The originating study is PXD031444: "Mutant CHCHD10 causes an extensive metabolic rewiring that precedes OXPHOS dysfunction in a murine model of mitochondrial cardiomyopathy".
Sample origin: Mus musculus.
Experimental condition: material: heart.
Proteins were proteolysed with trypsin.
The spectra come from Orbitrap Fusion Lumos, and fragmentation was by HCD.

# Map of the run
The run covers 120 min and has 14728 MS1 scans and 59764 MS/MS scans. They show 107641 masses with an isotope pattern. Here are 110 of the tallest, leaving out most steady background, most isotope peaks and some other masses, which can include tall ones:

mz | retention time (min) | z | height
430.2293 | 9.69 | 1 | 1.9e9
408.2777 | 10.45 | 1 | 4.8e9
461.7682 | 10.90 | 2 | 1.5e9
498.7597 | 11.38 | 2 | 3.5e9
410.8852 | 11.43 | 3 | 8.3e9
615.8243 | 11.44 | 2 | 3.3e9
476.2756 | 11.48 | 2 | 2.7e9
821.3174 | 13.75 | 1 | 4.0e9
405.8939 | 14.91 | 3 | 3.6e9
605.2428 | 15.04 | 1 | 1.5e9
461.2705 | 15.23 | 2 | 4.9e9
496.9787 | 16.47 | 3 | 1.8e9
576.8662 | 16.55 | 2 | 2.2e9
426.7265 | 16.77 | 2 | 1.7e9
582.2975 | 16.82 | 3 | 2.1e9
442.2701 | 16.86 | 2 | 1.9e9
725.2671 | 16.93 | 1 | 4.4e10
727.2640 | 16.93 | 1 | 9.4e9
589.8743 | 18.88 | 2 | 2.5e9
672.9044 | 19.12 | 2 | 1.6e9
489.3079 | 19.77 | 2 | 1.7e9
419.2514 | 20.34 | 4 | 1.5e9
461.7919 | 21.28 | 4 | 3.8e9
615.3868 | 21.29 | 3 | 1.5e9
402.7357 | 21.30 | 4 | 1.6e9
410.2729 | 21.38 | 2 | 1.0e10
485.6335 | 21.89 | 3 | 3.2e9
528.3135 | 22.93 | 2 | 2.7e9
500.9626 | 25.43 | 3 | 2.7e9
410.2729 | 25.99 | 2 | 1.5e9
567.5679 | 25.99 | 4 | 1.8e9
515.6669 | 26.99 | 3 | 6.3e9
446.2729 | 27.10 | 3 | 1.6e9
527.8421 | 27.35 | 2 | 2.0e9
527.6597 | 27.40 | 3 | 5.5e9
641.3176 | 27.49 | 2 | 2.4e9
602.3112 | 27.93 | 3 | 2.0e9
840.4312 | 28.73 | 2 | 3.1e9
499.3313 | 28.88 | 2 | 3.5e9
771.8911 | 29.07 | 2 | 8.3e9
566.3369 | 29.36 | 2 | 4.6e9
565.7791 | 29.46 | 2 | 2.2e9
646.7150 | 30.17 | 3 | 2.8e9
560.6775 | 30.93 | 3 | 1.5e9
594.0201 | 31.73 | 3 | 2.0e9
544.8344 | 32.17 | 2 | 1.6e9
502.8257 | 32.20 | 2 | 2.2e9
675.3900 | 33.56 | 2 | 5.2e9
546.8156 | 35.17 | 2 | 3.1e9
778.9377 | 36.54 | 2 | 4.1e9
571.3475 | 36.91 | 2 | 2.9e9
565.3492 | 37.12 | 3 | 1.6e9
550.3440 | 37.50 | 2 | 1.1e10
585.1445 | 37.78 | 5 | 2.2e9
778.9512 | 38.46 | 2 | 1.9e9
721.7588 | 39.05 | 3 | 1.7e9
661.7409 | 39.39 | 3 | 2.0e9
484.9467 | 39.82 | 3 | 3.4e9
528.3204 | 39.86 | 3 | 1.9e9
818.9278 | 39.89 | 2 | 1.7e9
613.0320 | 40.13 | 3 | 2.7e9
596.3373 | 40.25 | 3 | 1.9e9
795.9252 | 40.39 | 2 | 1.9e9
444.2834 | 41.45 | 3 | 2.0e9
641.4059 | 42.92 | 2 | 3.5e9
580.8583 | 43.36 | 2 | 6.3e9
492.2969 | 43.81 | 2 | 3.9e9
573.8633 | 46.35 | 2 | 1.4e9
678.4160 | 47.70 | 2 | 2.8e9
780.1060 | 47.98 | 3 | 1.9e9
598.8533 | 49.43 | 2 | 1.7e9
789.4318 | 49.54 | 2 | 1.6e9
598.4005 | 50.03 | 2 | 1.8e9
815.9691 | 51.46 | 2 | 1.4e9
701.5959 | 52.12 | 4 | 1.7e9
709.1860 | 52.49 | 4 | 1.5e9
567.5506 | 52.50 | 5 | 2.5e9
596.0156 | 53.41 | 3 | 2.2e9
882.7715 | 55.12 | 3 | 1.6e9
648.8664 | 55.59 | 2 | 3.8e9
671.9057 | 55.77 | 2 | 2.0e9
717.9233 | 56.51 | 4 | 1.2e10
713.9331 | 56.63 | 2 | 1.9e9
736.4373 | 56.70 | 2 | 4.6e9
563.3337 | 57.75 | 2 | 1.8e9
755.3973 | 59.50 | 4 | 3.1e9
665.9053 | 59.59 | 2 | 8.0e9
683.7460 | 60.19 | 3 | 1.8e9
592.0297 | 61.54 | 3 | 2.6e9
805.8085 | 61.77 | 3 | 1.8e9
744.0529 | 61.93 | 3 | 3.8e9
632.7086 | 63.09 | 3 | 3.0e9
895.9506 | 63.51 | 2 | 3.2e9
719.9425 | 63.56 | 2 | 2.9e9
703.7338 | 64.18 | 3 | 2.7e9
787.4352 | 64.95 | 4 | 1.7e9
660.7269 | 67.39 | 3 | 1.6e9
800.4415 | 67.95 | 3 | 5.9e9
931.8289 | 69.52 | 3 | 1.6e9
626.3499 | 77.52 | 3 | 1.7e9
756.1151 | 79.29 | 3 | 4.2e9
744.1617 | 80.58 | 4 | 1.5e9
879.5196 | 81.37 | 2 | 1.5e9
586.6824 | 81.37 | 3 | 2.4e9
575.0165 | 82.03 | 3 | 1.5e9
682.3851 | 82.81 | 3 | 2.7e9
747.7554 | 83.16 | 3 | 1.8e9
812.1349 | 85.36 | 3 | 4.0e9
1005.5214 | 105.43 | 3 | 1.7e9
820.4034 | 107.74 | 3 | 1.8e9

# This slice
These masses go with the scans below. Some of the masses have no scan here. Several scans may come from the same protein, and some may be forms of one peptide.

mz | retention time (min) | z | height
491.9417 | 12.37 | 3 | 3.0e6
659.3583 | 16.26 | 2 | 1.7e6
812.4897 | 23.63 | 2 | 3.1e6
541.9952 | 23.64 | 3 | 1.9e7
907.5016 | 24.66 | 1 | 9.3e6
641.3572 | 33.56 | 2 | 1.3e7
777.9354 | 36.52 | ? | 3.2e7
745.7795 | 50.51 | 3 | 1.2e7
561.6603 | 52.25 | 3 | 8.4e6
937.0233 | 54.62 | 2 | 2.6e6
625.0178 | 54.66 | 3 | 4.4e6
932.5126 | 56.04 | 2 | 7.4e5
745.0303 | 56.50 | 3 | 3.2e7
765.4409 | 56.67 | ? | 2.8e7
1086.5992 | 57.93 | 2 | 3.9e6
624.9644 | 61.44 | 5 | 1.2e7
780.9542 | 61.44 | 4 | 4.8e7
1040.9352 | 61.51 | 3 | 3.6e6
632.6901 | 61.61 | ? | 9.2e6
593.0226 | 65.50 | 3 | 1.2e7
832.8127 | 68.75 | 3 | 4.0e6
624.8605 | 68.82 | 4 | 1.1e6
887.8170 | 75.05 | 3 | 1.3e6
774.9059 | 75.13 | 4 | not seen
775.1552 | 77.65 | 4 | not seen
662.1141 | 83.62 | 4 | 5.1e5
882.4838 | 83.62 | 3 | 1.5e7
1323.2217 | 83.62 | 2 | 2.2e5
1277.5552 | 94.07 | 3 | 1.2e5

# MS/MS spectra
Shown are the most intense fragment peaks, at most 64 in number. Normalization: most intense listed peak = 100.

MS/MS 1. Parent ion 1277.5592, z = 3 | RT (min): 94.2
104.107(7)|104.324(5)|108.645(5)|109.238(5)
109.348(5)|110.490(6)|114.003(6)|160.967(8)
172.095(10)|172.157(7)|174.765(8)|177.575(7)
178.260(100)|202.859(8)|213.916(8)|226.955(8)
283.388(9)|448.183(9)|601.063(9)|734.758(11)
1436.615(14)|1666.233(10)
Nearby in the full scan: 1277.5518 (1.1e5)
Matched peaks: no ion series assigned
Best hit: no reliable match

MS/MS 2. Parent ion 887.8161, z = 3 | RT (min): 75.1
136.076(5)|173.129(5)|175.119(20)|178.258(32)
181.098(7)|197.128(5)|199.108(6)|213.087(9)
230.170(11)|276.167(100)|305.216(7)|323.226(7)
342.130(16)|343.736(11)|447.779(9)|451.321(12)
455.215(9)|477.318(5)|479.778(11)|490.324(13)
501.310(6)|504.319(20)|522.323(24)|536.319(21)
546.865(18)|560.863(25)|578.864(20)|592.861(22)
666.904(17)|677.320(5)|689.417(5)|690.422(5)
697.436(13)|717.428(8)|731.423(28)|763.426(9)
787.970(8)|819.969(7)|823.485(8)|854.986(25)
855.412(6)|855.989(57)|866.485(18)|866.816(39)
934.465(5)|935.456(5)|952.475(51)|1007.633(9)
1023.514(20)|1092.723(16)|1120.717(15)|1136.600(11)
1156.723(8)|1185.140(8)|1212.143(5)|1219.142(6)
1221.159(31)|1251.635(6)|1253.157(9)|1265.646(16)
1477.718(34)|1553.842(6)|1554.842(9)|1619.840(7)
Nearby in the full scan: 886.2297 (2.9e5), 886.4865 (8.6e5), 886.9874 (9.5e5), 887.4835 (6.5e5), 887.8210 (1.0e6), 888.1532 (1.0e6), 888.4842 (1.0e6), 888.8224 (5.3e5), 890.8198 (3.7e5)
Matched peaks:
136.076,Imm-Y
175.119,y(1)
276.167,y(2)
305.216,intact tag
342.130,int(PDE)
455.215,int(IPDE)
479.778,b(6)++
501.310,b(2)-NH3
536.319,b(7)++
592.861,b(8)++
677.320,int(PTYSLD)
697.436,b(4)-NH3
763.426,b(11)++
819.969,b(12)++
866.485,p-CH4SO+++
866.816,p-CH4SO+++ 13C
934.465,y(8)-H2O
935.456,y(8)-NH3
952.475,y(8)
1007.633,b(7)-CH4SO
1023.514,y(9)
1120.717,b(8)-CH4SO
1136.600,y(10)
1265.646,y(11)
1477.718,y(13)
Best hit: [TMTpro]-GRPVPM[Oxidation]LIPDELAPTYSLDTR (0.99)
Source protein: Echinoderm microtubule-associated protein-like 2 (Eml2, Q7TNG5)

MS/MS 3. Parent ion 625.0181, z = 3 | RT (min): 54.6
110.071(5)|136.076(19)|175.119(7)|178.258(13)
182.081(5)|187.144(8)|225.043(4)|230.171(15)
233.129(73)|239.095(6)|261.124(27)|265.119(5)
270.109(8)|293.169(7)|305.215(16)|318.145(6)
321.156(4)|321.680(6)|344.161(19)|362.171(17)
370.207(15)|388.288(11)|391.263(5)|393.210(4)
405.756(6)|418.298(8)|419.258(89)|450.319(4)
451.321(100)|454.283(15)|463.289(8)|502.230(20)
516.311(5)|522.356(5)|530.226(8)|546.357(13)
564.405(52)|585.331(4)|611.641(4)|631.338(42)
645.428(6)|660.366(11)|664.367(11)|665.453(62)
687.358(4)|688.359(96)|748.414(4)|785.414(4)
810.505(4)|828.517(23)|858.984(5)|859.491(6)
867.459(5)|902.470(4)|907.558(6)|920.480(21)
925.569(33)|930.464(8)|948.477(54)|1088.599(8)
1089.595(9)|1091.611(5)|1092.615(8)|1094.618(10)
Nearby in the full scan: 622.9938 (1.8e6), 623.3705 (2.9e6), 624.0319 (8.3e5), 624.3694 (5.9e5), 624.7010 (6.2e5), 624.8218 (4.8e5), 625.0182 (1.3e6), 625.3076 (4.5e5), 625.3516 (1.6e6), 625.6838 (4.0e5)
Matched peaks:
136.076,Imm-Y
233.129,int(PY-CO)
261.124,int(PY)
265.119,int(YT)
270.109,int(PN[Deamidated]G)
305.215,intact tag
318.145,int(GPY)
344.161,int(PYT-H2O)
362.171,int(PYT)
391.263,a(1)
405.756,y(4)-H2O++
419.258,b(1)
451.321,y(1)
454.283,y(5)-H2O++
463.289,y(5)++
516.311,b(2)
530.226,int(PN[Deamidated]GPY)
564.405,y(2)
631.338,b(3)
660.366,a(4)
665.453,y(3)
688.359,b(4)
785.414,b(5)
810.505,y(4)-H2O
828.517,y(4)
907.558,y(5)-H2O
920.480,a(6)
925.569,y(5)
930.464,b(6)-H2O
948.477,b(6)
Best hit: [TMTpro]-NPN[Deamidated]GPYPYTLK[TMTpro] (0.99)
Source protein: Heterogeneous nuclear ribonucleoprotein L (Hnrnpl, Q8R081)

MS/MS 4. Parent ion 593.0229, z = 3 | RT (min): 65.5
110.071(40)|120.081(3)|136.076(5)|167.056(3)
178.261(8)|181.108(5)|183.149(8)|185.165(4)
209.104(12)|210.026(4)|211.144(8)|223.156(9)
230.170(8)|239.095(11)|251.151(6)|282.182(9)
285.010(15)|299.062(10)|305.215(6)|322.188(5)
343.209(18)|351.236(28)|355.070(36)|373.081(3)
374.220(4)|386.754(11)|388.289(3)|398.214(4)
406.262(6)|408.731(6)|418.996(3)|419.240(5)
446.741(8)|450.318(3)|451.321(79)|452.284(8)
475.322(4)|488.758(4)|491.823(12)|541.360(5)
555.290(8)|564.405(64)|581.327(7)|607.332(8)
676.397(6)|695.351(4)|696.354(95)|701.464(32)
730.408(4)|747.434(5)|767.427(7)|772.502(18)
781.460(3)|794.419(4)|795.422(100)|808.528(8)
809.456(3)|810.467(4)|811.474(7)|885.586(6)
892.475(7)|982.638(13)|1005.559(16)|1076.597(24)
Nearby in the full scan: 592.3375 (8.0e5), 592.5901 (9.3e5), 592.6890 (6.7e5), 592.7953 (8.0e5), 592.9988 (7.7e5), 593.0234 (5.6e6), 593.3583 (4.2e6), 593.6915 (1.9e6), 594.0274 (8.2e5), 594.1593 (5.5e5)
Matched peaks:
110.071,Imm-H
120.081,Imm-F
181.108,int(AH-CO)
183.149,int(PI-CO)
209.104,int(AH)
211.144,int(PI)
223.156,int(HI-CO)
251.151,int(HI)
282.182,int(PIA)
305.215,intact tag
322.188,int(IAH)
351.236,y(3)++
386.754,y(4)++
419.240,int(PIAH)
451.321,y(1)
452.284,b(1)
491.823,y(6)++
541.360,y(7)++
564.405,y(2)
581.327,b(2)
607.332,b(8)++
696.354,b(3)
701.464,y(3)
767.427,a(4)
772.502,y(4)
795.422,b(4)
885.586,y(5)
892.475,b(5)
982.638,y(6)
1005.559,b(6)
1076.597,b(7)
Best hit: [TMTpro]-FEDVPIAHIK[TMTpro] (0.99)
Source protein: Small ribosomal subunit protein uS11m (Mrps11, Q9DCA2)

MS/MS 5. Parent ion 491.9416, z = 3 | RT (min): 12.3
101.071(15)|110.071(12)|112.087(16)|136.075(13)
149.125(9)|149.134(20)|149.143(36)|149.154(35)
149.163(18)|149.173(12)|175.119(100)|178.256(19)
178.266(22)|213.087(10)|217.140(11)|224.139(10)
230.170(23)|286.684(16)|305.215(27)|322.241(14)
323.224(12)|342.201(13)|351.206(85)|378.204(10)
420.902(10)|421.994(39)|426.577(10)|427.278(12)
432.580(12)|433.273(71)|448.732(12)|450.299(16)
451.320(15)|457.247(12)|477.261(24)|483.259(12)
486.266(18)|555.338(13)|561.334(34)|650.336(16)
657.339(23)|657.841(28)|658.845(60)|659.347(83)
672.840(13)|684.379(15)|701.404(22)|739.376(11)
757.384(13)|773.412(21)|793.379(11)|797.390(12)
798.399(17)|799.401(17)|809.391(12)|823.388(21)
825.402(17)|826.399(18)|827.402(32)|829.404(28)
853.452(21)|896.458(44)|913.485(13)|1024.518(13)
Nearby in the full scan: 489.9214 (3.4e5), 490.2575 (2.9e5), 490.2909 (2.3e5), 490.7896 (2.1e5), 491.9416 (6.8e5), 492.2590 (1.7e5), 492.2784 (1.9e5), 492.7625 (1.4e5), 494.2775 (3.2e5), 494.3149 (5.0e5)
Matched peaks:
101.071,Imm-Q
112.087,Imm-R-NH3
175.119,y(1)
286.684,y(4)++
305.215,intact tag
342.201,y(5)-H2O++
351.206,y(5)++
427.278,y(3)-NH3
433.273,b(1)
448.732,y(7)-NH3++
457.247,y(7)++
486.266,p-NH3+++
555.338,y(4)-NH3
561.334,b(2)
684.379,y(5)-NH3
701.404,y(5)
739.376,int(PDEQLR)
773.412,b(4)
799.401,y(6)-NH3
896.458,y(7)-NH3
913.485,y(7)
1024.518,y(8)-NH3
Best hit: [TMTpro]-QQPDEQLRR (0.99)
Source protein: Heterogeneous nuclear ribonucleoprotein L (Hnrnpl, Q8R081)

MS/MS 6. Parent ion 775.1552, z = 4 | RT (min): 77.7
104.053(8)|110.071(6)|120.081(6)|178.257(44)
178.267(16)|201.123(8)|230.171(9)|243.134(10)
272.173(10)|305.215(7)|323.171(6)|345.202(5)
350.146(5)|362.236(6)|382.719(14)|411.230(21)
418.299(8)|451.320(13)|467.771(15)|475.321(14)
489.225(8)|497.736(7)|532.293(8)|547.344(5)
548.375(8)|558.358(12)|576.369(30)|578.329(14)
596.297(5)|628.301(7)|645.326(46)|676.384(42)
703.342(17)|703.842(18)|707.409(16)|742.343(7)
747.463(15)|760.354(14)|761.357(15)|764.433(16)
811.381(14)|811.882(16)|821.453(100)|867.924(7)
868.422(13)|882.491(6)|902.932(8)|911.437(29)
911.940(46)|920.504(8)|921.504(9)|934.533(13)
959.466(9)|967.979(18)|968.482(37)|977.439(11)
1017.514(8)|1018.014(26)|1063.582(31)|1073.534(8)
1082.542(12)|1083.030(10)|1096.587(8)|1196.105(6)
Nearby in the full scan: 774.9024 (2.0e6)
Matched peaks:
104.053,Imm-M
110.071,Imm-H
201.123,int(IS)
243.134,int(LE)
272.173,y(2)
305.215,intact tag
350.146,int(PHN[Deamidated])
362.236,b(1)
475.321,b(2)
489.225,y(8)-NH3++
497.736,y(8)++
548.375,a(3)
558.358,b(3)-H2O
576.369,b(3)
628.301,y(5)-NH3
645.326,y(5)
703.342,y(12)++
703.842,y(12)++ 13C
707.409,b(4)
760.354,y(6)
761.357,y(6) 13C
764.433,b(5)
811.381,y(14)++
811.882,y(14)++ 13C
821.453,b(6)
867.924,y(15)++
868.422,y(15)++ 13C
902.932,y(16)-NH3++
911.437,y(16)++
911.940,y(16)++ 13C
934.533,b(7)
959.466,y(17)-NH3++
967.979,y(17)++
968.482,y(17)++ 13C
977.439,y(8)-NH3
1017.514,y(18)++
1018.014,y(18)++ 13C
1063.582,b(8)
Best hit: [TMTpro]-GLTMGGLEVISITDNTPVPHN[Deamidated]GC[Carbamidomethyl]RPR selected as M+1 (0.90)
Source protein: Small ribosomal subunit protein uS11m (Mrps11, Q9DCA2)

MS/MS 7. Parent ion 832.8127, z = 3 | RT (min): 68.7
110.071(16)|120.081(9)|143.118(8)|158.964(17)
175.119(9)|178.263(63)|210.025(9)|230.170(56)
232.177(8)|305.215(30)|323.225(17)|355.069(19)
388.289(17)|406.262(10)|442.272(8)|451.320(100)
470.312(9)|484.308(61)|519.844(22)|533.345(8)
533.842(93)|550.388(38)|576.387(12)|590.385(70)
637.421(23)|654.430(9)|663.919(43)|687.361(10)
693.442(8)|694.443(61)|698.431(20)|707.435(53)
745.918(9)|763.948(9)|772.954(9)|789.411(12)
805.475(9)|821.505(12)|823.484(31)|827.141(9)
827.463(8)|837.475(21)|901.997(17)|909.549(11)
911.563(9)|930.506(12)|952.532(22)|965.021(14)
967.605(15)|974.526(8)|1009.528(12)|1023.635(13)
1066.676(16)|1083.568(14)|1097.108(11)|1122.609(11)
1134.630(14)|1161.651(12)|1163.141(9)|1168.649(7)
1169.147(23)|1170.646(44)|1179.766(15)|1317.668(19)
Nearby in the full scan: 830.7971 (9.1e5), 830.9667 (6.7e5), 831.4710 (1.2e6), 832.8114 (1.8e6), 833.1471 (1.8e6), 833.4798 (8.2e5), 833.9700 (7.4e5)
Matched peaks:
120.081,Imm-F
305.215,intact tag
406.262,b(1)
451.320,y(1)
484.308,b(3)++
533.842,b(4)++
550.388,y(2)
590.385,b(5)++
637.421,y(3)
663.919,b(6)++
694.443,y(4)
698.431,b(7)-H2O++
707.435,b(7)++
763.948,b(8)-H2O++
772.954,b(8)++
805.475,y(5)-H2O
823.484,y(5)
827.141,p-NH3+++
837.475,b(9)++
901.997,b(10)++
930.506,b(11)++
952.532,y(6)
965.021,b(12)-H2O++
967.605,b(3)
1066.676,b(4)
1083.568,y(7)
1179.766,b(5)
1317.668,y(9)
Best hit: [TMTpro]-TK[TMTpro]EVIFSMEEGSVK[TMTpro] (0.99)
Source protein: Echinoderm microtubule-associated protein-like 2 (Eml2, Q7TNG5)

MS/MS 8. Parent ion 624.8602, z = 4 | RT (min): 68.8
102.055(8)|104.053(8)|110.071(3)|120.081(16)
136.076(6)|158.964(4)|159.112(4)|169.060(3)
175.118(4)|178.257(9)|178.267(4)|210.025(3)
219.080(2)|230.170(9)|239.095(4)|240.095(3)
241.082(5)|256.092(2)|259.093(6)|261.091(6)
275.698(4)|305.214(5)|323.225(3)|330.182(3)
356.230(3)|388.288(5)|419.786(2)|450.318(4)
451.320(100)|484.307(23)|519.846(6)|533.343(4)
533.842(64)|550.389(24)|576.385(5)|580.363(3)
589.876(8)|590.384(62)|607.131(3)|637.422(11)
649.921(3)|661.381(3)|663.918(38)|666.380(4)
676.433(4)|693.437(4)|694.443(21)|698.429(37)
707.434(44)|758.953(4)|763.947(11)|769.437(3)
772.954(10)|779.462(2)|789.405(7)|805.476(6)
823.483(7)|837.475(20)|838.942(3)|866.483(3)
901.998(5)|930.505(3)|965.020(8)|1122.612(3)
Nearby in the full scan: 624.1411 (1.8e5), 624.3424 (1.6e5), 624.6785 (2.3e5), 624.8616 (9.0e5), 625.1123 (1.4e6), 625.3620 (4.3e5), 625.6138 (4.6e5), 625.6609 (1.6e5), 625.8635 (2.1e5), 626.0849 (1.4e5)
The same neutral mass as scan 7, in a different charge state and at about the same time. Recurring here: that scan's b(9)++, b(10)++, b(11)++, y(1), y(2), y(3), y(4) and y(5).
Matched peaks:
102.055,Imm-E
104.053,Imm-M
120.081,Imm-F
219.080,int(SM)
241.082,int(EE-H2O)
259.093,int(EE)
261.091,int(ME)
275.698,y(2)++
305.214,intact tag
419.786,b(2)++
451.320,y(1)
484.307,b(3)++
533.842,b(4)++
550.389,y(2)
590.384,b(5)++
637.422,y(3)
663.918,b(6)++
676.433,y(4)-H2O
694.443,y(4)
698.429,b(7)-H2O++
707.434,b(7)++
763.947,b(8)-H2O++
772.954,b(8)++
805.476,y(5)-H2O
823.483,y(5)
837.475,b(9)++
901.998,b(10)++
930.505,b(11)++
965.020,b(12)-H2O++
Best hit: [TMTpro]-TK[TMTpro]EVIFSMEEGSVK[TMTpro] (0.99)
Source protein: Echinoderm microtubule-associated protein-like 2 (Eml2, Q7TNG5)

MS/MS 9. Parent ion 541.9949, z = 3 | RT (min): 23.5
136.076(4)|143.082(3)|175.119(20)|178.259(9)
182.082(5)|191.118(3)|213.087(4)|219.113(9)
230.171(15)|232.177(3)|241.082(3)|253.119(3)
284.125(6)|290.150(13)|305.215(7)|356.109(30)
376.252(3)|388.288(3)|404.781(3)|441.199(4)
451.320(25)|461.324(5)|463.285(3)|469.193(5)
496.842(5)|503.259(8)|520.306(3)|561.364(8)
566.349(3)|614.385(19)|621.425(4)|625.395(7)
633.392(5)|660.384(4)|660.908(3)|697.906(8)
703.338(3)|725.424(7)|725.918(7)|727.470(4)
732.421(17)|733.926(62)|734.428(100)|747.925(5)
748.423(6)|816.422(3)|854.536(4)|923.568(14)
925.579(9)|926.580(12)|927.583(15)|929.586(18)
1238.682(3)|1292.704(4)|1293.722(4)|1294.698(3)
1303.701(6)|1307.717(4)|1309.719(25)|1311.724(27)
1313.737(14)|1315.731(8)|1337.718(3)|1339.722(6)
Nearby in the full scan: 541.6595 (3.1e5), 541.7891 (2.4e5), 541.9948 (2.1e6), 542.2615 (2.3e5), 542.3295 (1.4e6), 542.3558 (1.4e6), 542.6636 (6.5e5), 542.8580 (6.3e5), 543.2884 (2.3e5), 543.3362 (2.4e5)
Matched peaks:
175.119,y(1)
305.215,intact tag
376.252,b(1)
404.781,b(2)++
461.324,b(3)++
496.842,b(4)++
503.259,y(4)
561.364,b(5)++
625.395,b(6)++
660.908,b(7)++
703.338,y(6)
816.422,y(7)
Best hit: [TMTpro]-AK[TMTpro]LAEQAER (0.90)
Source protein: 14-3-3 protein epsilon (Ywhae, P62259) (or a close relative)

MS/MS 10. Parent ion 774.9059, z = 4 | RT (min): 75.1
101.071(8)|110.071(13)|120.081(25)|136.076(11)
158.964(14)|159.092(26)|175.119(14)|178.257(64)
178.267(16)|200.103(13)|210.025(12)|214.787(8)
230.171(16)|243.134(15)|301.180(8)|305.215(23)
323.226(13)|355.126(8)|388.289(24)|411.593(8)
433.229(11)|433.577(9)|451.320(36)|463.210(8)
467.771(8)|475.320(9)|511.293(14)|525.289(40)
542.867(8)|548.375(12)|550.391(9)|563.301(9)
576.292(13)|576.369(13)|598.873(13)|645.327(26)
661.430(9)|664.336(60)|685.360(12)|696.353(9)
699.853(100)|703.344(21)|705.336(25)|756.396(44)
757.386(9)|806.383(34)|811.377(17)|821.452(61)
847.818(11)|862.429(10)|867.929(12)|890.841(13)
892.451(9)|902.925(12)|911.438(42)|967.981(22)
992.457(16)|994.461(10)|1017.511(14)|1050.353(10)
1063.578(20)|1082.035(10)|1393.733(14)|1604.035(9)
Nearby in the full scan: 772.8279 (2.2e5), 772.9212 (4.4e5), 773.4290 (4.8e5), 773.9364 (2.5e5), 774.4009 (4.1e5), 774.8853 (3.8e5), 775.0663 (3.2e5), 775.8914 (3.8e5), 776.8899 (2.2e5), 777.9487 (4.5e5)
Matched peaks:
110.071,Imm-H
175.119,y(1)
305.215,intact tag
475.320,b(2)
548.375,a(3)
576.369,b(3)
645.327,y(5)
703.344,y(12)++
811.377,y(14)++
821.452,b(6)
867.929,y(15)++
902.925,y(16)-NH3++
911.438,y(16)++
967.981,y(17)++
994.461,y(8)
1017.511,y(18)++
1063.578,b(8)
1082.035,y(19)++
Best hit: [TMTpro]-GLTMGGLEVISITDNTPVPHN[Deamidated]GC[Carbamidomethyl]RPR (0.95)
Source protein: Small ribosomal subunit protein uS11m (Mrps11, Q9DCA2)

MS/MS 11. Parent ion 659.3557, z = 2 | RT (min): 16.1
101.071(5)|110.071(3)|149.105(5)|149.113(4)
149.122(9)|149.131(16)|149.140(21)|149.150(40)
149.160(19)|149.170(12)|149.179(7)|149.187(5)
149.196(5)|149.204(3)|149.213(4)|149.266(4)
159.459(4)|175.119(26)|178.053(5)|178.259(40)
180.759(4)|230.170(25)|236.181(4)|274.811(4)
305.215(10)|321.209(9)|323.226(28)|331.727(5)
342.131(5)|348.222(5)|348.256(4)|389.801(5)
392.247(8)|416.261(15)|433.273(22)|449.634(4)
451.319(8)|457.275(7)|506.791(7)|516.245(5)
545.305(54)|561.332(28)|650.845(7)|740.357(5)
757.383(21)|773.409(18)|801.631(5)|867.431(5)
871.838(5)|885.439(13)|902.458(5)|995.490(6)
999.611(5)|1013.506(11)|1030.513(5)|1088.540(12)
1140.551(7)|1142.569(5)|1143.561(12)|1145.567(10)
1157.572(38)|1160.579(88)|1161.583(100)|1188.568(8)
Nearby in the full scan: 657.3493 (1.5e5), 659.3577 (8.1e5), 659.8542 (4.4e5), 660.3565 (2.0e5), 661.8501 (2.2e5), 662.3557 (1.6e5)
Relative to scan 5, this peptide measures about 156.11 Da lighter. The peaks in common include scan 5's b(1), b(2), b(4) and y(1). Moved by the same mass: scan 5's y(5) to 545.305 (y(4) here), y(7) to 757.383 (y(6) here).
Matched peaks:
101.071,Imm-Q
175.119,y(1)
305.215,intact tag
342.131,int(PDE)
416.261,y(3)
433.273,b(1)
545.305,y(4)
561.332,b(2)
650.845,p-NH3++
740.357,y(6)-NH3
757.383,y(6)
773.409,b(4)
867.431,y(7)-H2O
885.439,y(7)
902.458,b(5)
1030.513,b(6)
Best hit: [TMTpro]-QQPDEQLR (0.90)
Source protein: Heterogeneous nuclear ribonucleoprotein L (Hnrnpl, Q8R081)

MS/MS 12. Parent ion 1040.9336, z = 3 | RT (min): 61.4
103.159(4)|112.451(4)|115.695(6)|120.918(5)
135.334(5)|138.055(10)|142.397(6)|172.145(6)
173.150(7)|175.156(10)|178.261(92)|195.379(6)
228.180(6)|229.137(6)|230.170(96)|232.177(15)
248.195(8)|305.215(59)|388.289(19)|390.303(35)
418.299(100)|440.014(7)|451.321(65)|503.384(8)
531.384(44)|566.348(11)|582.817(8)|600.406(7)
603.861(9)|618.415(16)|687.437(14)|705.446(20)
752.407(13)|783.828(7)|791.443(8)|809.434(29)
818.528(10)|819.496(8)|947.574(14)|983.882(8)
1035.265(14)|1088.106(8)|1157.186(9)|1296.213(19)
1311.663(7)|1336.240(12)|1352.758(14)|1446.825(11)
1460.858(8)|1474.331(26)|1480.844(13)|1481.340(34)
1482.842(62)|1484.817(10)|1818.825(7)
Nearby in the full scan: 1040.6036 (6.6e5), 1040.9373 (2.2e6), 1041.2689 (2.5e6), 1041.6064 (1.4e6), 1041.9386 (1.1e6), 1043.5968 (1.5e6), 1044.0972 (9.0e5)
Matched peaks:
305.215,intact tag
390.303,a(1)
418.299,b(1)
451.321,y(1)
503.384,a(2)
531.384,b(2)
566.348,y(2)
600.406,b(3)-H2O
618.415,b(3)
687.437,b(4)-H2O
705.446,b(4)
752.407,y(4)
809.434,y(5)
818.528,b(5)
947.574,b(6)
1035.265,p-NH3+++
1484.817,y(8)
Best hit: [TMTpro]-IISSIEQK[TMTpro]EENK[TMTpro]GGEDK[TMTpro] (0.99)
Source protein: 14-3-3 protein epsilon (Ywhae, P62259)

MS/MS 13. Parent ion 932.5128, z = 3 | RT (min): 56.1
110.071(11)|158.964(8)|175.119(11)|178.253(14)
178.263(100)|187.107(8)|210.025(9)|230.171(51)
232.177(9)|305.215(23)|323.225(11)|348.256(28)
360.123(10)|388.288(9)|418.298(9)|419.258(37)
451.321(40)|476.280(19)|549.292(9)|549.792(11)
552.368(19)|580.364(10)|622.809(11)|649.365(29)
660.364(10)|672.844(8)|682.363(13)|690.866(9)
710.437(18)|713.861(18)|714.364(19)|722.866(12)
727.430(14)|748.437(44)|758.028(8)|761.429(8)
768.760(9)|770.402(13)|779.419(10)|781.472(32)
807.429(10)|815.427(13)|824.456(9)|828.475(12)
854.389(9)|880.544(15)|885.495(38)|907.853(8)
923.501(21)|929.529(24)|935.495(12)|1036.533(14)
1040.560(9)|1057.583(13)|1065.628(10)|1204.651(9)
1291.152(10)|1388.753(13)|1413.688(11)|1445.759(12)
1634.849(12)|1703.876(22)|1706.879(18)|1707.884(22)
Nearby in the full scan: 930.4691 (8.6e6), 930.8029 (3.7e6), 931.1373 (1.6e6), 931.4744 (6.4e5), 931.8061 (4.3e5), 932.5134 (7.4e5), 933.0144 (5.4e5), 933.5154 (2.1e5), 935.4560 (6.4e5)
Matched peaks:
110.071,Imm-H
305.215,intact tag
360.123,int(PDM[Oxidation])
451.321,y(1)
549.292,b(7)++
549.792,b(7)++ 13C
552.368,y(2)
622.809,b(8)++
649.365,b(3)
710.437,y(4)
713.861,b(10)-H2O++
714.364,b(10)-H2O++ 13C
722.866,b(10)++
748.437,b(4)
770.402,b(11)-H2O++
781.472,y(5)
880.544,y(6)
885.495,b(5)
1065.628,y(8)
Best hit: [TMTpro]-C[Carbamidomethyl]LAVHPDM[Oxidation]VTIATGQVAGTTK[TMTpro] selected as M+1 (0.98)
Source protein: Echinoderm microtubule-associated protein-like 2 (Eml2, Q7TNG5)

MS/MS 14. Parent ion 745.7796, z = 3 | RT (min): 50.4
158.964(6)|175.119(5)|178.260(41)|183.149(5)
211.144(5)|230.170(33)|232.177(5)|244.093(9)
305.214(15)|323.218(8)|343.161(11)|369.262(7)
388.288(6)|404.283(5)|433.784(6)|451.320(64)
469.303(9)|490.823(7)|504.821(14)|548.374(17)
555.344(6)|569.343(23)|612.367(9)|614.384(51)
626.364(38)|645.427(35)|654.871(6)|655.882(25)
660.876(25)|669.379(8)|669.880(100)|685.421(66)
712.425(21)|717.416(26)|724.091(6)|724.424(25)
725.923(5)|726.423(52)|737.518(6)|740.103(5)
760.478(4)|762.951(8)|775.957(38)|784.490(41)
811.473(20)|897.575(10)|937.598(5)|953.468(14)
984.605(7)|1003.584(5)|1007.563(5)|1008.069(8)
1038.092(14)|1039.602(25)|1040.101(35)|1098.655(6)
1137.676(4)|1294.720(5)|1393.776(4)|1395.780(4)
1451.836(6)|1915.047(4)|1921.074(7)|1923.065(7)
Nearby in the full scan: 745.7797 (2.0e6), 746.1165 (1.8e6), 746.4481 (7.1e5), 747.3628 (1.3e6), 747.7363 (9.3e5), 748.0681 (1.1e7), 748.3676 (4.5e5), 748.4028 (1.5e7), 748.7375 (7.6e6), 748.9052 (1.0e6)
Matched peaks:
244.093,int(EN)
305.214,intact tag
369.262,b(1)++
433.784,b(2)++
451.320,y(1)
469.303,b(3)++
504.821,b(4)++
569.343,b(5)++
614.384,y(2)
626.364,b(6)++
660.876,b(7)-H2O++
669.880,b(7)++
685.421,y(3)
717.416,b(8)-H2O++
726.423,b(8)++
737.518,b(1)
740.103,p-NH3+++
775.957,b(9)++
784.490,y(4)
811.473,b(10)++
897.575,y(5)
937.598,b(3)
984.605,y(6)
1098.655,y(7)
1137.676,b(5)
1451.836,b(8)
Best hit: [TMTpro]-K[TMTpro]EAAENSLVAYK[TMTpro] (0.99)
Source protein: 14-3-3 protein epsilon (Ywhae, P62259)

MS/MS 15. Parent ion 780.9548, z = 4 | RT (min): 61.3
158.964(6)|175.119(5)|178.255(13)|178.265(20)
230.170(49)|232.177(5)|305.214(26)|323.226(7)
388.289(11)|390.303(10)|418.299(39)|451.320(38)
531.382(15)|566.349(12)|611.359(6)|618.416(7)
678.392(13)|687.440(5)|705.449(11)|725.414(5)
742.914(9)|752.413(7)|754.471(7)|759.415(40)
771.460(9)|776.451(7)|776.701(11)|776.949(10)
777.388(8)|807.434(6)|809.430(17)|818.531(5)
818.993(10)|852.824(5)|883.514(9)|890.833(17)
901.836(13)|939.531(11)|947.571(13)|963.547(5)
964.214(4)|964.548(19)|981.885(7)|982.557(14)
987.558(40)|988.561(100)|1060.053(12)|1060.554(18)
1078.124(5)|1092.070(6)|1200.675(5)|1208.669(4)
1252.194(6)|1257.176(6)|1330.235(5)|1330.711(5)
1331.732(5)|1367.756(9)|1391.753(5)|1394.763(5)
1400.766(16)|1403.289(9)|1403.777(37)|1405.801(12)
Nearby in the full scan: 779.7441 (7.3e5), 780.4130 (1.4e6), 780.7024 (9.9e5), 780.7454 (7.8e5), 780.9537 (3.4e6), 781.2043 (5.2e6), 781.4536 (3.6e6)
The same neutral mass as scan 12, at another charge and at about the same time. The peaks in common include that scan's b(3), b(4), b(5), b(6), y(1), y(2), y(4) and y(5).
Matched peaks:
305.214,intact tag
390.303,a(1)
418.299,b(1)
451.320,y(1)
531.382,b(2)
566.349,y(2)
618.416,b(3)
678.392,y(7)++
687.440,b(4)-H2O
705.449,b(4)
725.414,y(11)+++
742.914,y(8)++
752.413,y(4)
754.471,b(8)++
771.460,b(12)+++
776.451,p-H2O++++
776.701,p-NH3++++
776.949,p-NH3++++ 13C
807.434,y(9)++
809.430,y(5)
818.531,b(5)
818.993,b(9)++
883.514,b(10)++
890.833,b(16)+++
901.836,y(16)+++
947.571,b(6)
1208.669,y(13)++
1252.194,y(14)++
Best hit: [TMTpro]-IISSIEQK[TMTpro]EENK[TMTpro]GGEDK[TMTpro] (0.99)
Source protein: 14-3-3 protein epsilon (Ywhae, P62259)

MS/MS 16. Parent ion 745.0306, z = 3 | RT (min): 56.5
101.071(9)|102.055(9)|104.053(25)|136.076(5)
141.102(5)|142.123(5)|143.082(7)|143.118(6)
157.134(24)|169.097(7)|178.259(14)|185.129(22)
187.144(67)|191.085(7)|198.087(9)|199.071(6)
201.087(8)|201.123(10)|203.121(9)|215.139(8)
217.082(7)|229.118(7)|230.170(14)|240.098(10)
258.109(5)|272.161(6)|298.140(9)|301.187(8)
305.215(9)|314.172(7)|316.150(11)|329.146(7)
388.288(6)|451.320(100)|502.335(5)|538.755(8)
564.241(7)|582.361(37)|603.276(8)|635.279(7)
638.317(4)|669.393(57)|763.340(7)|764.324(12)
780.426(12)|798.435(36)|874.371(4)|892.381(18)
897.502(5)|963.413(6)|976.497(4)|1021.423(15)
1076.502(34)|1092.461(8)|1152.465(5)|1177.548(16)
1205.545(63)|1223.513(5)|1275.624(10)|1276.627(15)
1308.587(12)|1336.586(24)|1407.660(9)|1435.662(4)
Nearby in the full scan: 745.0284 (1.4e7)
Matched peaks:
101.071,Imm-Q
102.055,Imm-E
104.053,Imm-M
136.076,Imm-Y
157.134,a(2)
185.129,b(2)
199.071,int(ES-H2O)
201.087,int(AE)
201.123,int(VE-CO)
217.082,int(ES)
229.118,int(VE)
240.098,int(EQ-H2O)
258.109,int(EQ)
298.140,int(VES-H2O)
305.215,intact tag
314.172,b(3)
316.150,int(VES)
329.146,int(AEQ)
451.320,y(1)
538.755,b(9)++
564.241,int(ERYD)
582.361,y(2)
603.276,b(10)++
669.393,y(3)
780.426,y(4)-H2O
798.435,y(4)
897.502,y(5)
1076.502,b(9)
1177.548,a(10)
1205.545,b(10)
1308.587,a(11)
1336.586,b(11)
1407.660,a(12)
1435.662,b(12)
Best hit: LAEQAERYDEMVESMK[TMTpro] (0.99)
Source protein: 14-3-3 protein epsilon (Ywhae, P62259)

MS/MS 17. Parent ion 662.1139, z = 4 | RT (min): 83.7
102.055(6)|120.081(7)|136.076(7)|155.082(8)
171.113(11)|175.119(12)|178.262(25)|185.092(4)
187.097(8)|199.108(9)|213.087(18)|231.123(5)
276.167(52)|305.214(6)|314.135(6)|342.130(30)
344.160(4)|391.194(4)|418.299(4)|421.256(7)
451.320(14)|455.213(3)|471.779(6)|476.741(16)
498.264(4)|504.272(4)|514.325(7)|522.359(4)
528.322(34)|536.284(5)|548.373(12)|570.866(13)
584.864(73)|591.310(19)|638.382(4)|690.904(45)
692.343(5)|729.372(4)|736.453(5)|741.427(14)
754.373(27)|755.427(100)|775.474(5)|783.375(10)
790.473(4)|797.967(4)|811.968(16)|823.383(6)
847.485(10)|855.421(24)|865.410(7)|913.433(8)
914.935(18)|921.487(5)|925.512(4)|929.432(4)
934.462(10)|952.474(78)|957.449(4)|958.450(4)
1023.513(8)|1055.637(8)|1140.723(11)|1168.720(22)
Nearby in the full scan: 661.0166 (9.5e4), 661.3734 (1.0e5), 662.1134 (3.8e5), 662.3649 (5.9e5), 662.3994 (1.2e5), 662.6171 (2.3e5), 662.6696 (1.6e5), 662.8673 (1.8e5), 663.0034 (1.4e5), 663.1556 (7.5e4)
Compared with scan 2, the neutral mass is about 16.00 Da lighter. Shared peaks include scan 2's y(1), y(2), y(8) and y(9). Shifted by that mass, divided by the ion's charge: scan 2's b(6)++ to 471.779, b(7)++ to 528.322, b(8)++ to 584.864, b(11)++ to 755.427, b(12)++ to 811.968.
Matched peaks:
102.055,Imm-E
136.076,Imm-Y
171.113,int(PT-CO)
175.119,y(1)
185.092,int(PD-CO)
187.097,y(3)-H2O++
199.108,int(PT)
213.087,int(PD)
276.167,y(2)
305.214,intact tag
342.130,int(PDE)
391.194,y(3)
455.213,int(IPDE)
471.779,b(6)++
476.741,y(8)++
528.322,b(7)++
584.864,b(8)++
591.310,y(5)
690.904,b(10)++
754.373,y(6)
755.427,b(11)++
811.968,b(12)++
847.485,b(13)++
855.421,y(7)
934.462,y(8)-H2O
952.474,y(8)
1023.513,y(9)
1055.637,b(7)
1140.723,a(8)
1168.720,b(8)
Best hit: [TMTpro]-GRPVPMLIPDELAPTYSLDTR (0.99)
Source protein: Echinoderm microtubule-associated protein-like 2 (Eml2, Q7TNG5)

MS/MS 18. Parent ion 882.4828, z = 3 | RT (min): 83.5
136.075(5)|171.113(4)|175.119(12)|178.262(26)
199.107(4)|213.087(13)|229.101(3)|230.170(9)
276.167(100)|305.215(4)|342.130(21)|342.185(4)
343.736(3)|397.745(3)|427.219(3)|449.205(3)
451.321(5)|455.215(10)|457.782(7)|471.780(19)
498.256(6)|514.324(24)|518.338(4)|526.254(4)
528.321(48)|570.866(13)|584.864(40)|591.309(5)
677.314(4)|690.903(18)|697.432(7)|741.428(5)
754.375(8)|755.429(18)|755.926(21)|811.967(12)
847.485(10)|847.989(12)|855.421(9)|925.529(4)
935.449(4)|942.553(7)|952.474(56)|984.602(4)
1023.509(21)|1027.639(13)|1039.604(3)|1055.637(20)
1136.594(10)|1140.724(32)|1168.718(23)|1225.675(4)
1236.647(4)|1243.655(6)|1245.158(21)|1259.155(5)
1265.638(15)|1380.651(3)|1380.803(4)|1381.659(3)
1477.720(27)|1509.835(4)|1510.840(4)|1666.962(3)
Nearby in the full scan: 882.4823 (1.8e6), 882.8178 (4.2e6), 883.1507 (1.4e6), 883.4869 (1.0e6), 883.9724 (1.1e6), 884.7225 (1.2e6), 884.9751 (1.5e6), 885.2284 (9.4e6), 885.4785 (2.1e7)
Same neutral mass as scan 17, at another charge and at about the same time. The peaks in common include that scan's b(13)++, y(1), y(2), y(5), y(6), y(7), y(8) and y(9).
Matched peaks:
136.075,Imm-Y
171.113,int(PT-CO)
175.119,y(1)
199.107,int(PT)
213.087,int(PD)
229.101,int(PM)
276.167,y(2)
305.215,intact tag
342.130,int(PDE)
342.185,int(PML)
397.745,b(5)-NH3++
449.205,int(PTYS)
455.215,int(IPDE)
471.780,b(6)++
518.338,b(2)
526.254,int(PDELA)
528.321,b(7)++
584.864,b(8)++
591.309,y(5)
677.314,int(PTYSLD)
690.903,b(10)++
697.432,b(4)-NH3
754.375,y(6)
755.429,b(11)++
755.926,b(11)++ 13C
811.967,b(12)++
847.485,b(13)++
847.989,b(13)++ 13C
855.421,y(7)
925.529,b(6)-NH3
935.449,y(8)-NH3
942.553,b(6)
952.474,y(8)
1023.509,y(9)
1027.639,a(7)
1055.637,b(7)
1136.594,y(10)
1140.724,a(8)
1168.718,b(8)
1265.638,y(11)
1380.803,b(10)
1477.720,y(13)
1509.835,b(11)
1510.840,b(11) 13C
Best hit: [TMTpro]-GRPVPMLIPDELAPTYSLDTR (0.99)
Source protein: Echinoderm microtubule-associated protein-like 2 (Eml2, Q7TNG5)

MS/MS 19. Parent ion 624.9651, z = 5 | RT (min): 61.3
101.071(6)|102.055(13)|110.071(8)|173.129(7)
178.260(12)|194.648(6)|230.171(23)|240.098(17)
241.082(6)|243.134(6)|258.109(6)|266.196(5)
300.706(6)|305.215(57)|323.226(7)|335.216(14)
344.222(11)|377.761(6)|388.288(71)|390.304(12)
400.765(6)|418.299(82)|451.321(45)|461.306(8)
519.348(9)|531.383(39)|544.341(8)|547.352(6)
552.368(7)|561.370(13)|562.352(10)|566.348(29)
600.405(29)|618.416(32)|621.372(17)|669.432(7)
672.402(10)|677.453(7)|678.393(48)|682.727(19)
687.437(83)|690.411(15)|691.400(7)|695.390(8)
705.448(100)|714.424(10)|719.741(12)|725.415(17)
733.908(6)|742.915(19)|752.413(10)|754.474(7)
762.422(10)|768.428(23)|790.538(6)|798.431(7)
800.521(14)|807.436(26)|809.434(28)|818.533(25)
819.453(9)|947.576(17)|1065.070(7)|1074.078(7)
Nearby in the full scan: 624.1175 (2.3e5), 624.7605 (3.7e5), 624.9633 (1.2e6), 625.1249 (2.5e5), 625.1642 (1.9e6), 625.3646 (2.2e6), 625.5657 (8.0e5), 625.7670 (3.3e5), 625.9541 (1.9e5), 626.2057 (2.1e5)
The same neutral mass as scan 15, at another charge and at about the same time. Shared peaks include scan 15's y(1), y(2), y(4), y(5), y(7)++, y(8)++, y(9)++ and y(11)+++.
Matched peaks:
101.071,Imm-Q
102.055,Imm-E
240.098,int(EQ-H2O)
243.134,int(IE)
258.109,int(EQ)
305.215,intact tag
390.304,a(1)
418.299,b(1)
451.321,y(1)
531.383,b(2)
544.341,int(K[TMTpro]E-H2O)
547.352,int(NK[TMTpro])
561.370,int(QK[TMTpro])
562.352,int(K[TMTpro]E)
566.348,y(2)
600.405,b(3)-H2O
618.416,b(3)
621.372,y(6)++
672.402,int(EQK[TMTpro]-H2O)
677.453,a(4)
678.393,y(7)++
682.727,y(10)+++
687.437,b(4)-H2O
690.411,int(EQK[TMTpro])
691.400,int(K[TMTpro]EE)
695.390,y(3)
705.448,b(4)
725.415,y(11)+++
733.908,y(8)-H2O++
742.915,y(8)++
752.413,y(4)
754.474,b(8)++
768.428,y(12)+++
790.538,a(5)
798.431,y(9)-H2O++
800.521,b(5)-H2O
807.436,y(9)++
809.434,y(5)
818.533,b(5)
819.453,int(EQK[TMTpro]E)
947.576,b(6)
Best hit: [TMTpro]-IISSIEQK[TMTpro]EENK[TMTpro]GGEDK[TMTpro] (0.99)
Source protein: 14-3-3 protein epsilon (Ywhae, P62259)

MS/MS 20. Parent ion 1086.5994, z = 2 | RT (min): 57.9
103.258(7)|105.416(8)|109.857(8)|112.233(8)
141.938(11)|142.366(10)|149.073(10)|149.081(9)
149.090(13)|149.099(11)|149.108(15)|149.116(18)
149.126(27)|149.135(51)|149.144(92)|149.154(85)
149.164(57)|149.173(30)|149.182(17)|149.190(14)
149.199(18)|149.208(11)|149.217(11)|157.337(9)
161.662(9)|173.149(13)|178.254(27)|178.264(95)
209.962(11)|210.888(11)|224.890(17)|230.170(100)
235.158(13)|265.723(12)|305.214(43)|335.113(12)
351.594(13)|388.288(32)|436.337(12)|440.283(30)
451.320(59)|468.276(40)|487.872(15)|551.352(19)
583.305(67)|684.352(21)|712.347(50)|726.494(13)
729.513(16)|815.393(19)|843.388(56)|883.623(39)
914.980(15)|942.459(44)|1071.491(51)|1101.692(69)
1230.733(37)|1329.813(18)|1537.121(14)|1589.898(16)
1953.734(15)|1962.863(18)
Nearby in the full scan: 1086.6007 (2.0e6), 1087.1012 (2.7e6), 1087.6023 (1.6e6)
Matched peaks:
305.214,intact tag
440.283,a(1)
451.320,y(1)
468.276,b(1)
583.305,b(2)
684.352,a(3)
712.347,b(3)
815.393,a(4)
843.388,b(4)
883.623,y(2)
942.459,b(5)
1071.491,b(6)
1101.692,y(4)
1230.733,y(5)
1329.813,y(6)
1589.898,y(8)
Best hit: [TMTpro]-YDEMVESMK[TMTpro]K[TMTpro] (0.99)
Source protein: 14-3-3 protein epsilon (Ywhae, P62259)

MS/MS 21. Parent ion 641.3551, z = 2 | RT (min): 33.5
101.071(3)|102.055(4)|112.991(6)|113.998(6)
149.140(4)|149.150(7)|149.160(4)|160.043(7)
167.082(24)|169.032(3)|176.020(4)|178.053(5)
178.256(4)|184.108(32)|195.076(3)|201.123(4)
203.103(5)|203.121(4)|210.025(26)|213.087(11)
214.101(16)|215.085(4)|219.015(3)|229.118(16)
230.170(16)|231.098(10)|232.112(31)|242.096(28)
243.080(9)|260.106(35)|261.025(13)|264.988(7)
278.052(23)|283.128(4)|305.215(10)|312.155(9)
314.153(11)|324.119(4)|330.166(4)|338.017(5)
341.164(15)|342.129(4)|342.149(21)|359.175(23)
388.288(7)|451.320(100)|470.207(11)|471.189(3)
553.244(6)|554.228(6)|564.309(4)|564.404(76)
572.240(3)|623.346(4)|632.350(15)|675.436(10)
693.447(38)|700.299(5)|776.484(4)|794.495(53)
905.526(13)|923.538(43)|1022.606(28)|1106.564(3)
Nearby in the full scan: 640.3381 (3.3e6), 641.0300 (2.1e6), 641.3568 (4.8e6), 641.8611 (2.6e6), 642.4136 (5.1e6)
Matched peaks:
101.071,a(1)
102.055,Imm-E
201.123,int(VE-CO)
203.103,int(ET-CO)
213.087,int(ET-H2O)
229.118,int(VE)
231.098,int(ET)
232.112,a(2)
242.096,b(2)-H2O
243.080,b(2)-NH3
260.106,b(2)
305.215,intact tag
312.155,int(VET-H2O)
330.166,int(VET)
341.164,b(3)-H2O
342.149,b(3)-NH3
359.175,b(3)
451.320,y(1)
470.207,b(4)-H2O
471.189,b(4)-NH3
564.404,y(2)
572.240,b(5)-NH3
632.350,p-H2O++
675.436,y(3)-H2O
693.447,y(3)
700.299,b(6)-H2O
776.484,y(4)-H2O
794.495,y(4)
905.526,y(5)-H2O
923.538,y(5)
1022.606,y(6)
Best hit: QMVETELK[TMTpro] (0.99)
Source protein: 14-3-3 protein epsilon (Ywhae, P62259)

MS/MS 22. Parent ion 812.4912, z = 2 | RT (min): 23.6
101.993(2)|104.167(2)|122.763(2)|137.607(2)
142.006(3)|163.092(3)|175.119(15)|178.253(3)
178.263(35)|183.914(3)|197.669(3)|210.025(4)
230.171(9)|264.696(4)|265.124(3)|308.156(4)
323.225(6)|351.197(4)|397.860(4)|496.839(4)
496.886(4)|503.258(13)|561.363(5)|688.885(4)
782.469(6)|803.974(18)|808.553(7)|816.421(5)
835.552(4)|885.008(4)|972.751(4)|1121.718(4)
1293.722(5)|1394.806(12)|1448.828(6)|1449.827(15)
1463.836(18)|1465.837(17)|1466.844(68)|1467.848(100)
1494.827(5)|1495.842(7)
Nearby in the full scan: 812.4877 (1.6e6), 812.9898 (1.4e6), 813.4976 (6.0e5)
Same neutral mass as scan 9, at another charge and at about the same time. The peaks in common include that scan's b(4)++, b(5)++, y(1), y(4) and y(7).
Matched peaks:
175.119,y(1)
496.839,b(4)++
503.258,y(4)
561.363,b(5)++
803.974,p-NH3++
808.553,b(2)
816.421,y(7)
1121.718,b(5)
Best hit: [TMTpro]-AK[TMTpro]LAEQAER (0.95)
Source protein: 14-3-3 protein epsilon (Ywhae, P62259) (or a close relative)

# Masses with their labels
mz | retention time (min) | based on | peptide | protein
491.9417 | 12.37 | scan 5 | [TMTpro]-QQPDEQLRR | Hnrnpl
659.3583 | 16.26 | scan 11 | [TMTpro]-QQPDEQLR | Hnrnpl
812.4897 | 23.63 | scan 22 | [TMTpro]-AK[TMTpro]LAEQAER | Ywhae (or a close relative)
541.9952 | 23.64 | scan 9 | [TMTpro]-AK[TMTpro]LAEQAER | Ywhae (or a close relative)
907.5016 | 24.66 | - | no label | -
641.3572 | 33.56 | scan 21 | QMVETELK[TMTpro] | Ywhae
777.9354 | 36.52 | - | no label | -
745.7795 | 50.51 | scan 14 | [TMTpro]-K[TMTpro]EAAENSLVAYK[TMTpro] | Ywhae
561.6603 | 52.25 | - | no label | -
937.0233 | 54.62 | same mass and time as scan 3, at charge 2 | [TMTpro]-NPN[Deamidated]GPYPYTLK[TMTpro] | Hnrnpl
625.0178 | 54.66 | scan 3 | [TMTpro]-NPN[Deamidated]GPYPYTLK[TMTpro] | Hnrnpl
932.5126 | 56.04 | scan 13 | [TMTpro]-C[Carbamidomethyl]LAVHPDM[Oxidation]VTIATGQVAGTTK[TMTpro] selected as M+1 | Eml2
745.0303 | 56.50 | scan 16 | LAEQAERYDEMVESMK[TMTpro] | Ywhae
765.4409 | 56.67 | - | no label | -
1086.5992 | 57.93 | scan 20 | [TMTpro]-YDEMVESMK[TMTpro]K[TMTpro] | Ywhae
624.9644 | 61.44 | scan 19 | [TMTpro]-IISSIEQK[TMTpro]EENK[TMTpro]GGEDK[TMTpro] | Ywhae
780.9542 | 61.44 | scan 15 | [TMTpro]-IISSIEQK[TMTpro]EENK[TMTpro]GGEDK[TMTpro] | Ywhae
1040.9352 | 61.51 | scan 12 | [TMTpro]-IISSIEQK[TMTpro]EENK[TMTpro]GGEDK[TMTpro] | Ywhae
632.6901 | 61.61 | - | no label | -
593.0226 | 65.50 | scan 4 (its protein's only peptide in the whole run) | [TMTpro]-FEDVPIAHIK[TMTpro] | Mrps11 (rests on one peptide)
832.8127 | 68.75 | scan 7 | [TMTpro]-TK[TMTpro]EVIFSMEEGSVK[TMTpro] | Eml2
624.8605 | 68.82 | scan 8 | [TMTpro]-TK[TMTpro]EVIFSMEEGSVK[TMTpro] | Eml2
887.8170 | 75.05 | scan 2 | [TMTpro]-GRPVPM[Oxidation]LIPDELAPTYSLDTR | Eml2
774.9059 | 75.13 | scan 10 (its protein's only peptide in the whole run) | [TMTpro]-GLTMGGLEVISITDNTPVPHN[Deamidated]GC[Carbamidomethyl]RPR | Mrps11 (rests on one peptide)
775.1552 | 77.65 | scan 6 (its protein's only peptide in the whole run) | [TMTpro]-GLTMGGLEVISITDNTPVPHN[Deamidated]GC[Carbamidomethyl]RPR selected as M+1 | Mrps11 (rests on one peptide)
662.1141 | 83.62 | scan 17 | [TMTpro]-GRPVPMLIPDELAPTYSLDTR | Eml2
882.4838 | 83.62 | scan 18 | [TMTpro]-GRPVPMLIPDELAPTYSLDTR | Eml2
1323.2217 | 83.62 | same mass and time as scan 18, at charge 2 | [TMTpro]-GRPVPMLIPDELAPTYSLDTR | Eml2
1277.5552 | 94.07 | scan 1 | no label | -

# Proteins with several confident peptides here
- Scans 2, 7, 8, 13, 17 and 18: 3 peptides of Echinoderm microtubule-associated protein-like 2 (Eml2, Q7TNG5). These scans cover residues 9-22, 27-47 and 110-130 of its 649 residues.
- Scans 3, 5 and 11: 3 peptides of Heterogeneous nuclear ribonucleoprotein L (Hnrnpl, Q8R081). These scans cover residues 20-28 and 566-576 of its 586 residues.
- Scans 4, 6 and 10: 2 peptides of Small ribosomal subunit protein uS11m (Mrps11, Q9DCA2). These scans cover residues 77-86 and 161-186 of its 191 residues.
- Scans 9, 12, 14, 15, 16, 19, 20, 21 and 22: 6 peptides of 14-3-3 protein epsilon (Ywhae, P62259). These scans cover residues 11-29, 62-78, 87-94 and 142-153 of its 255 residues. 1 of the peptides could also come from a close relative.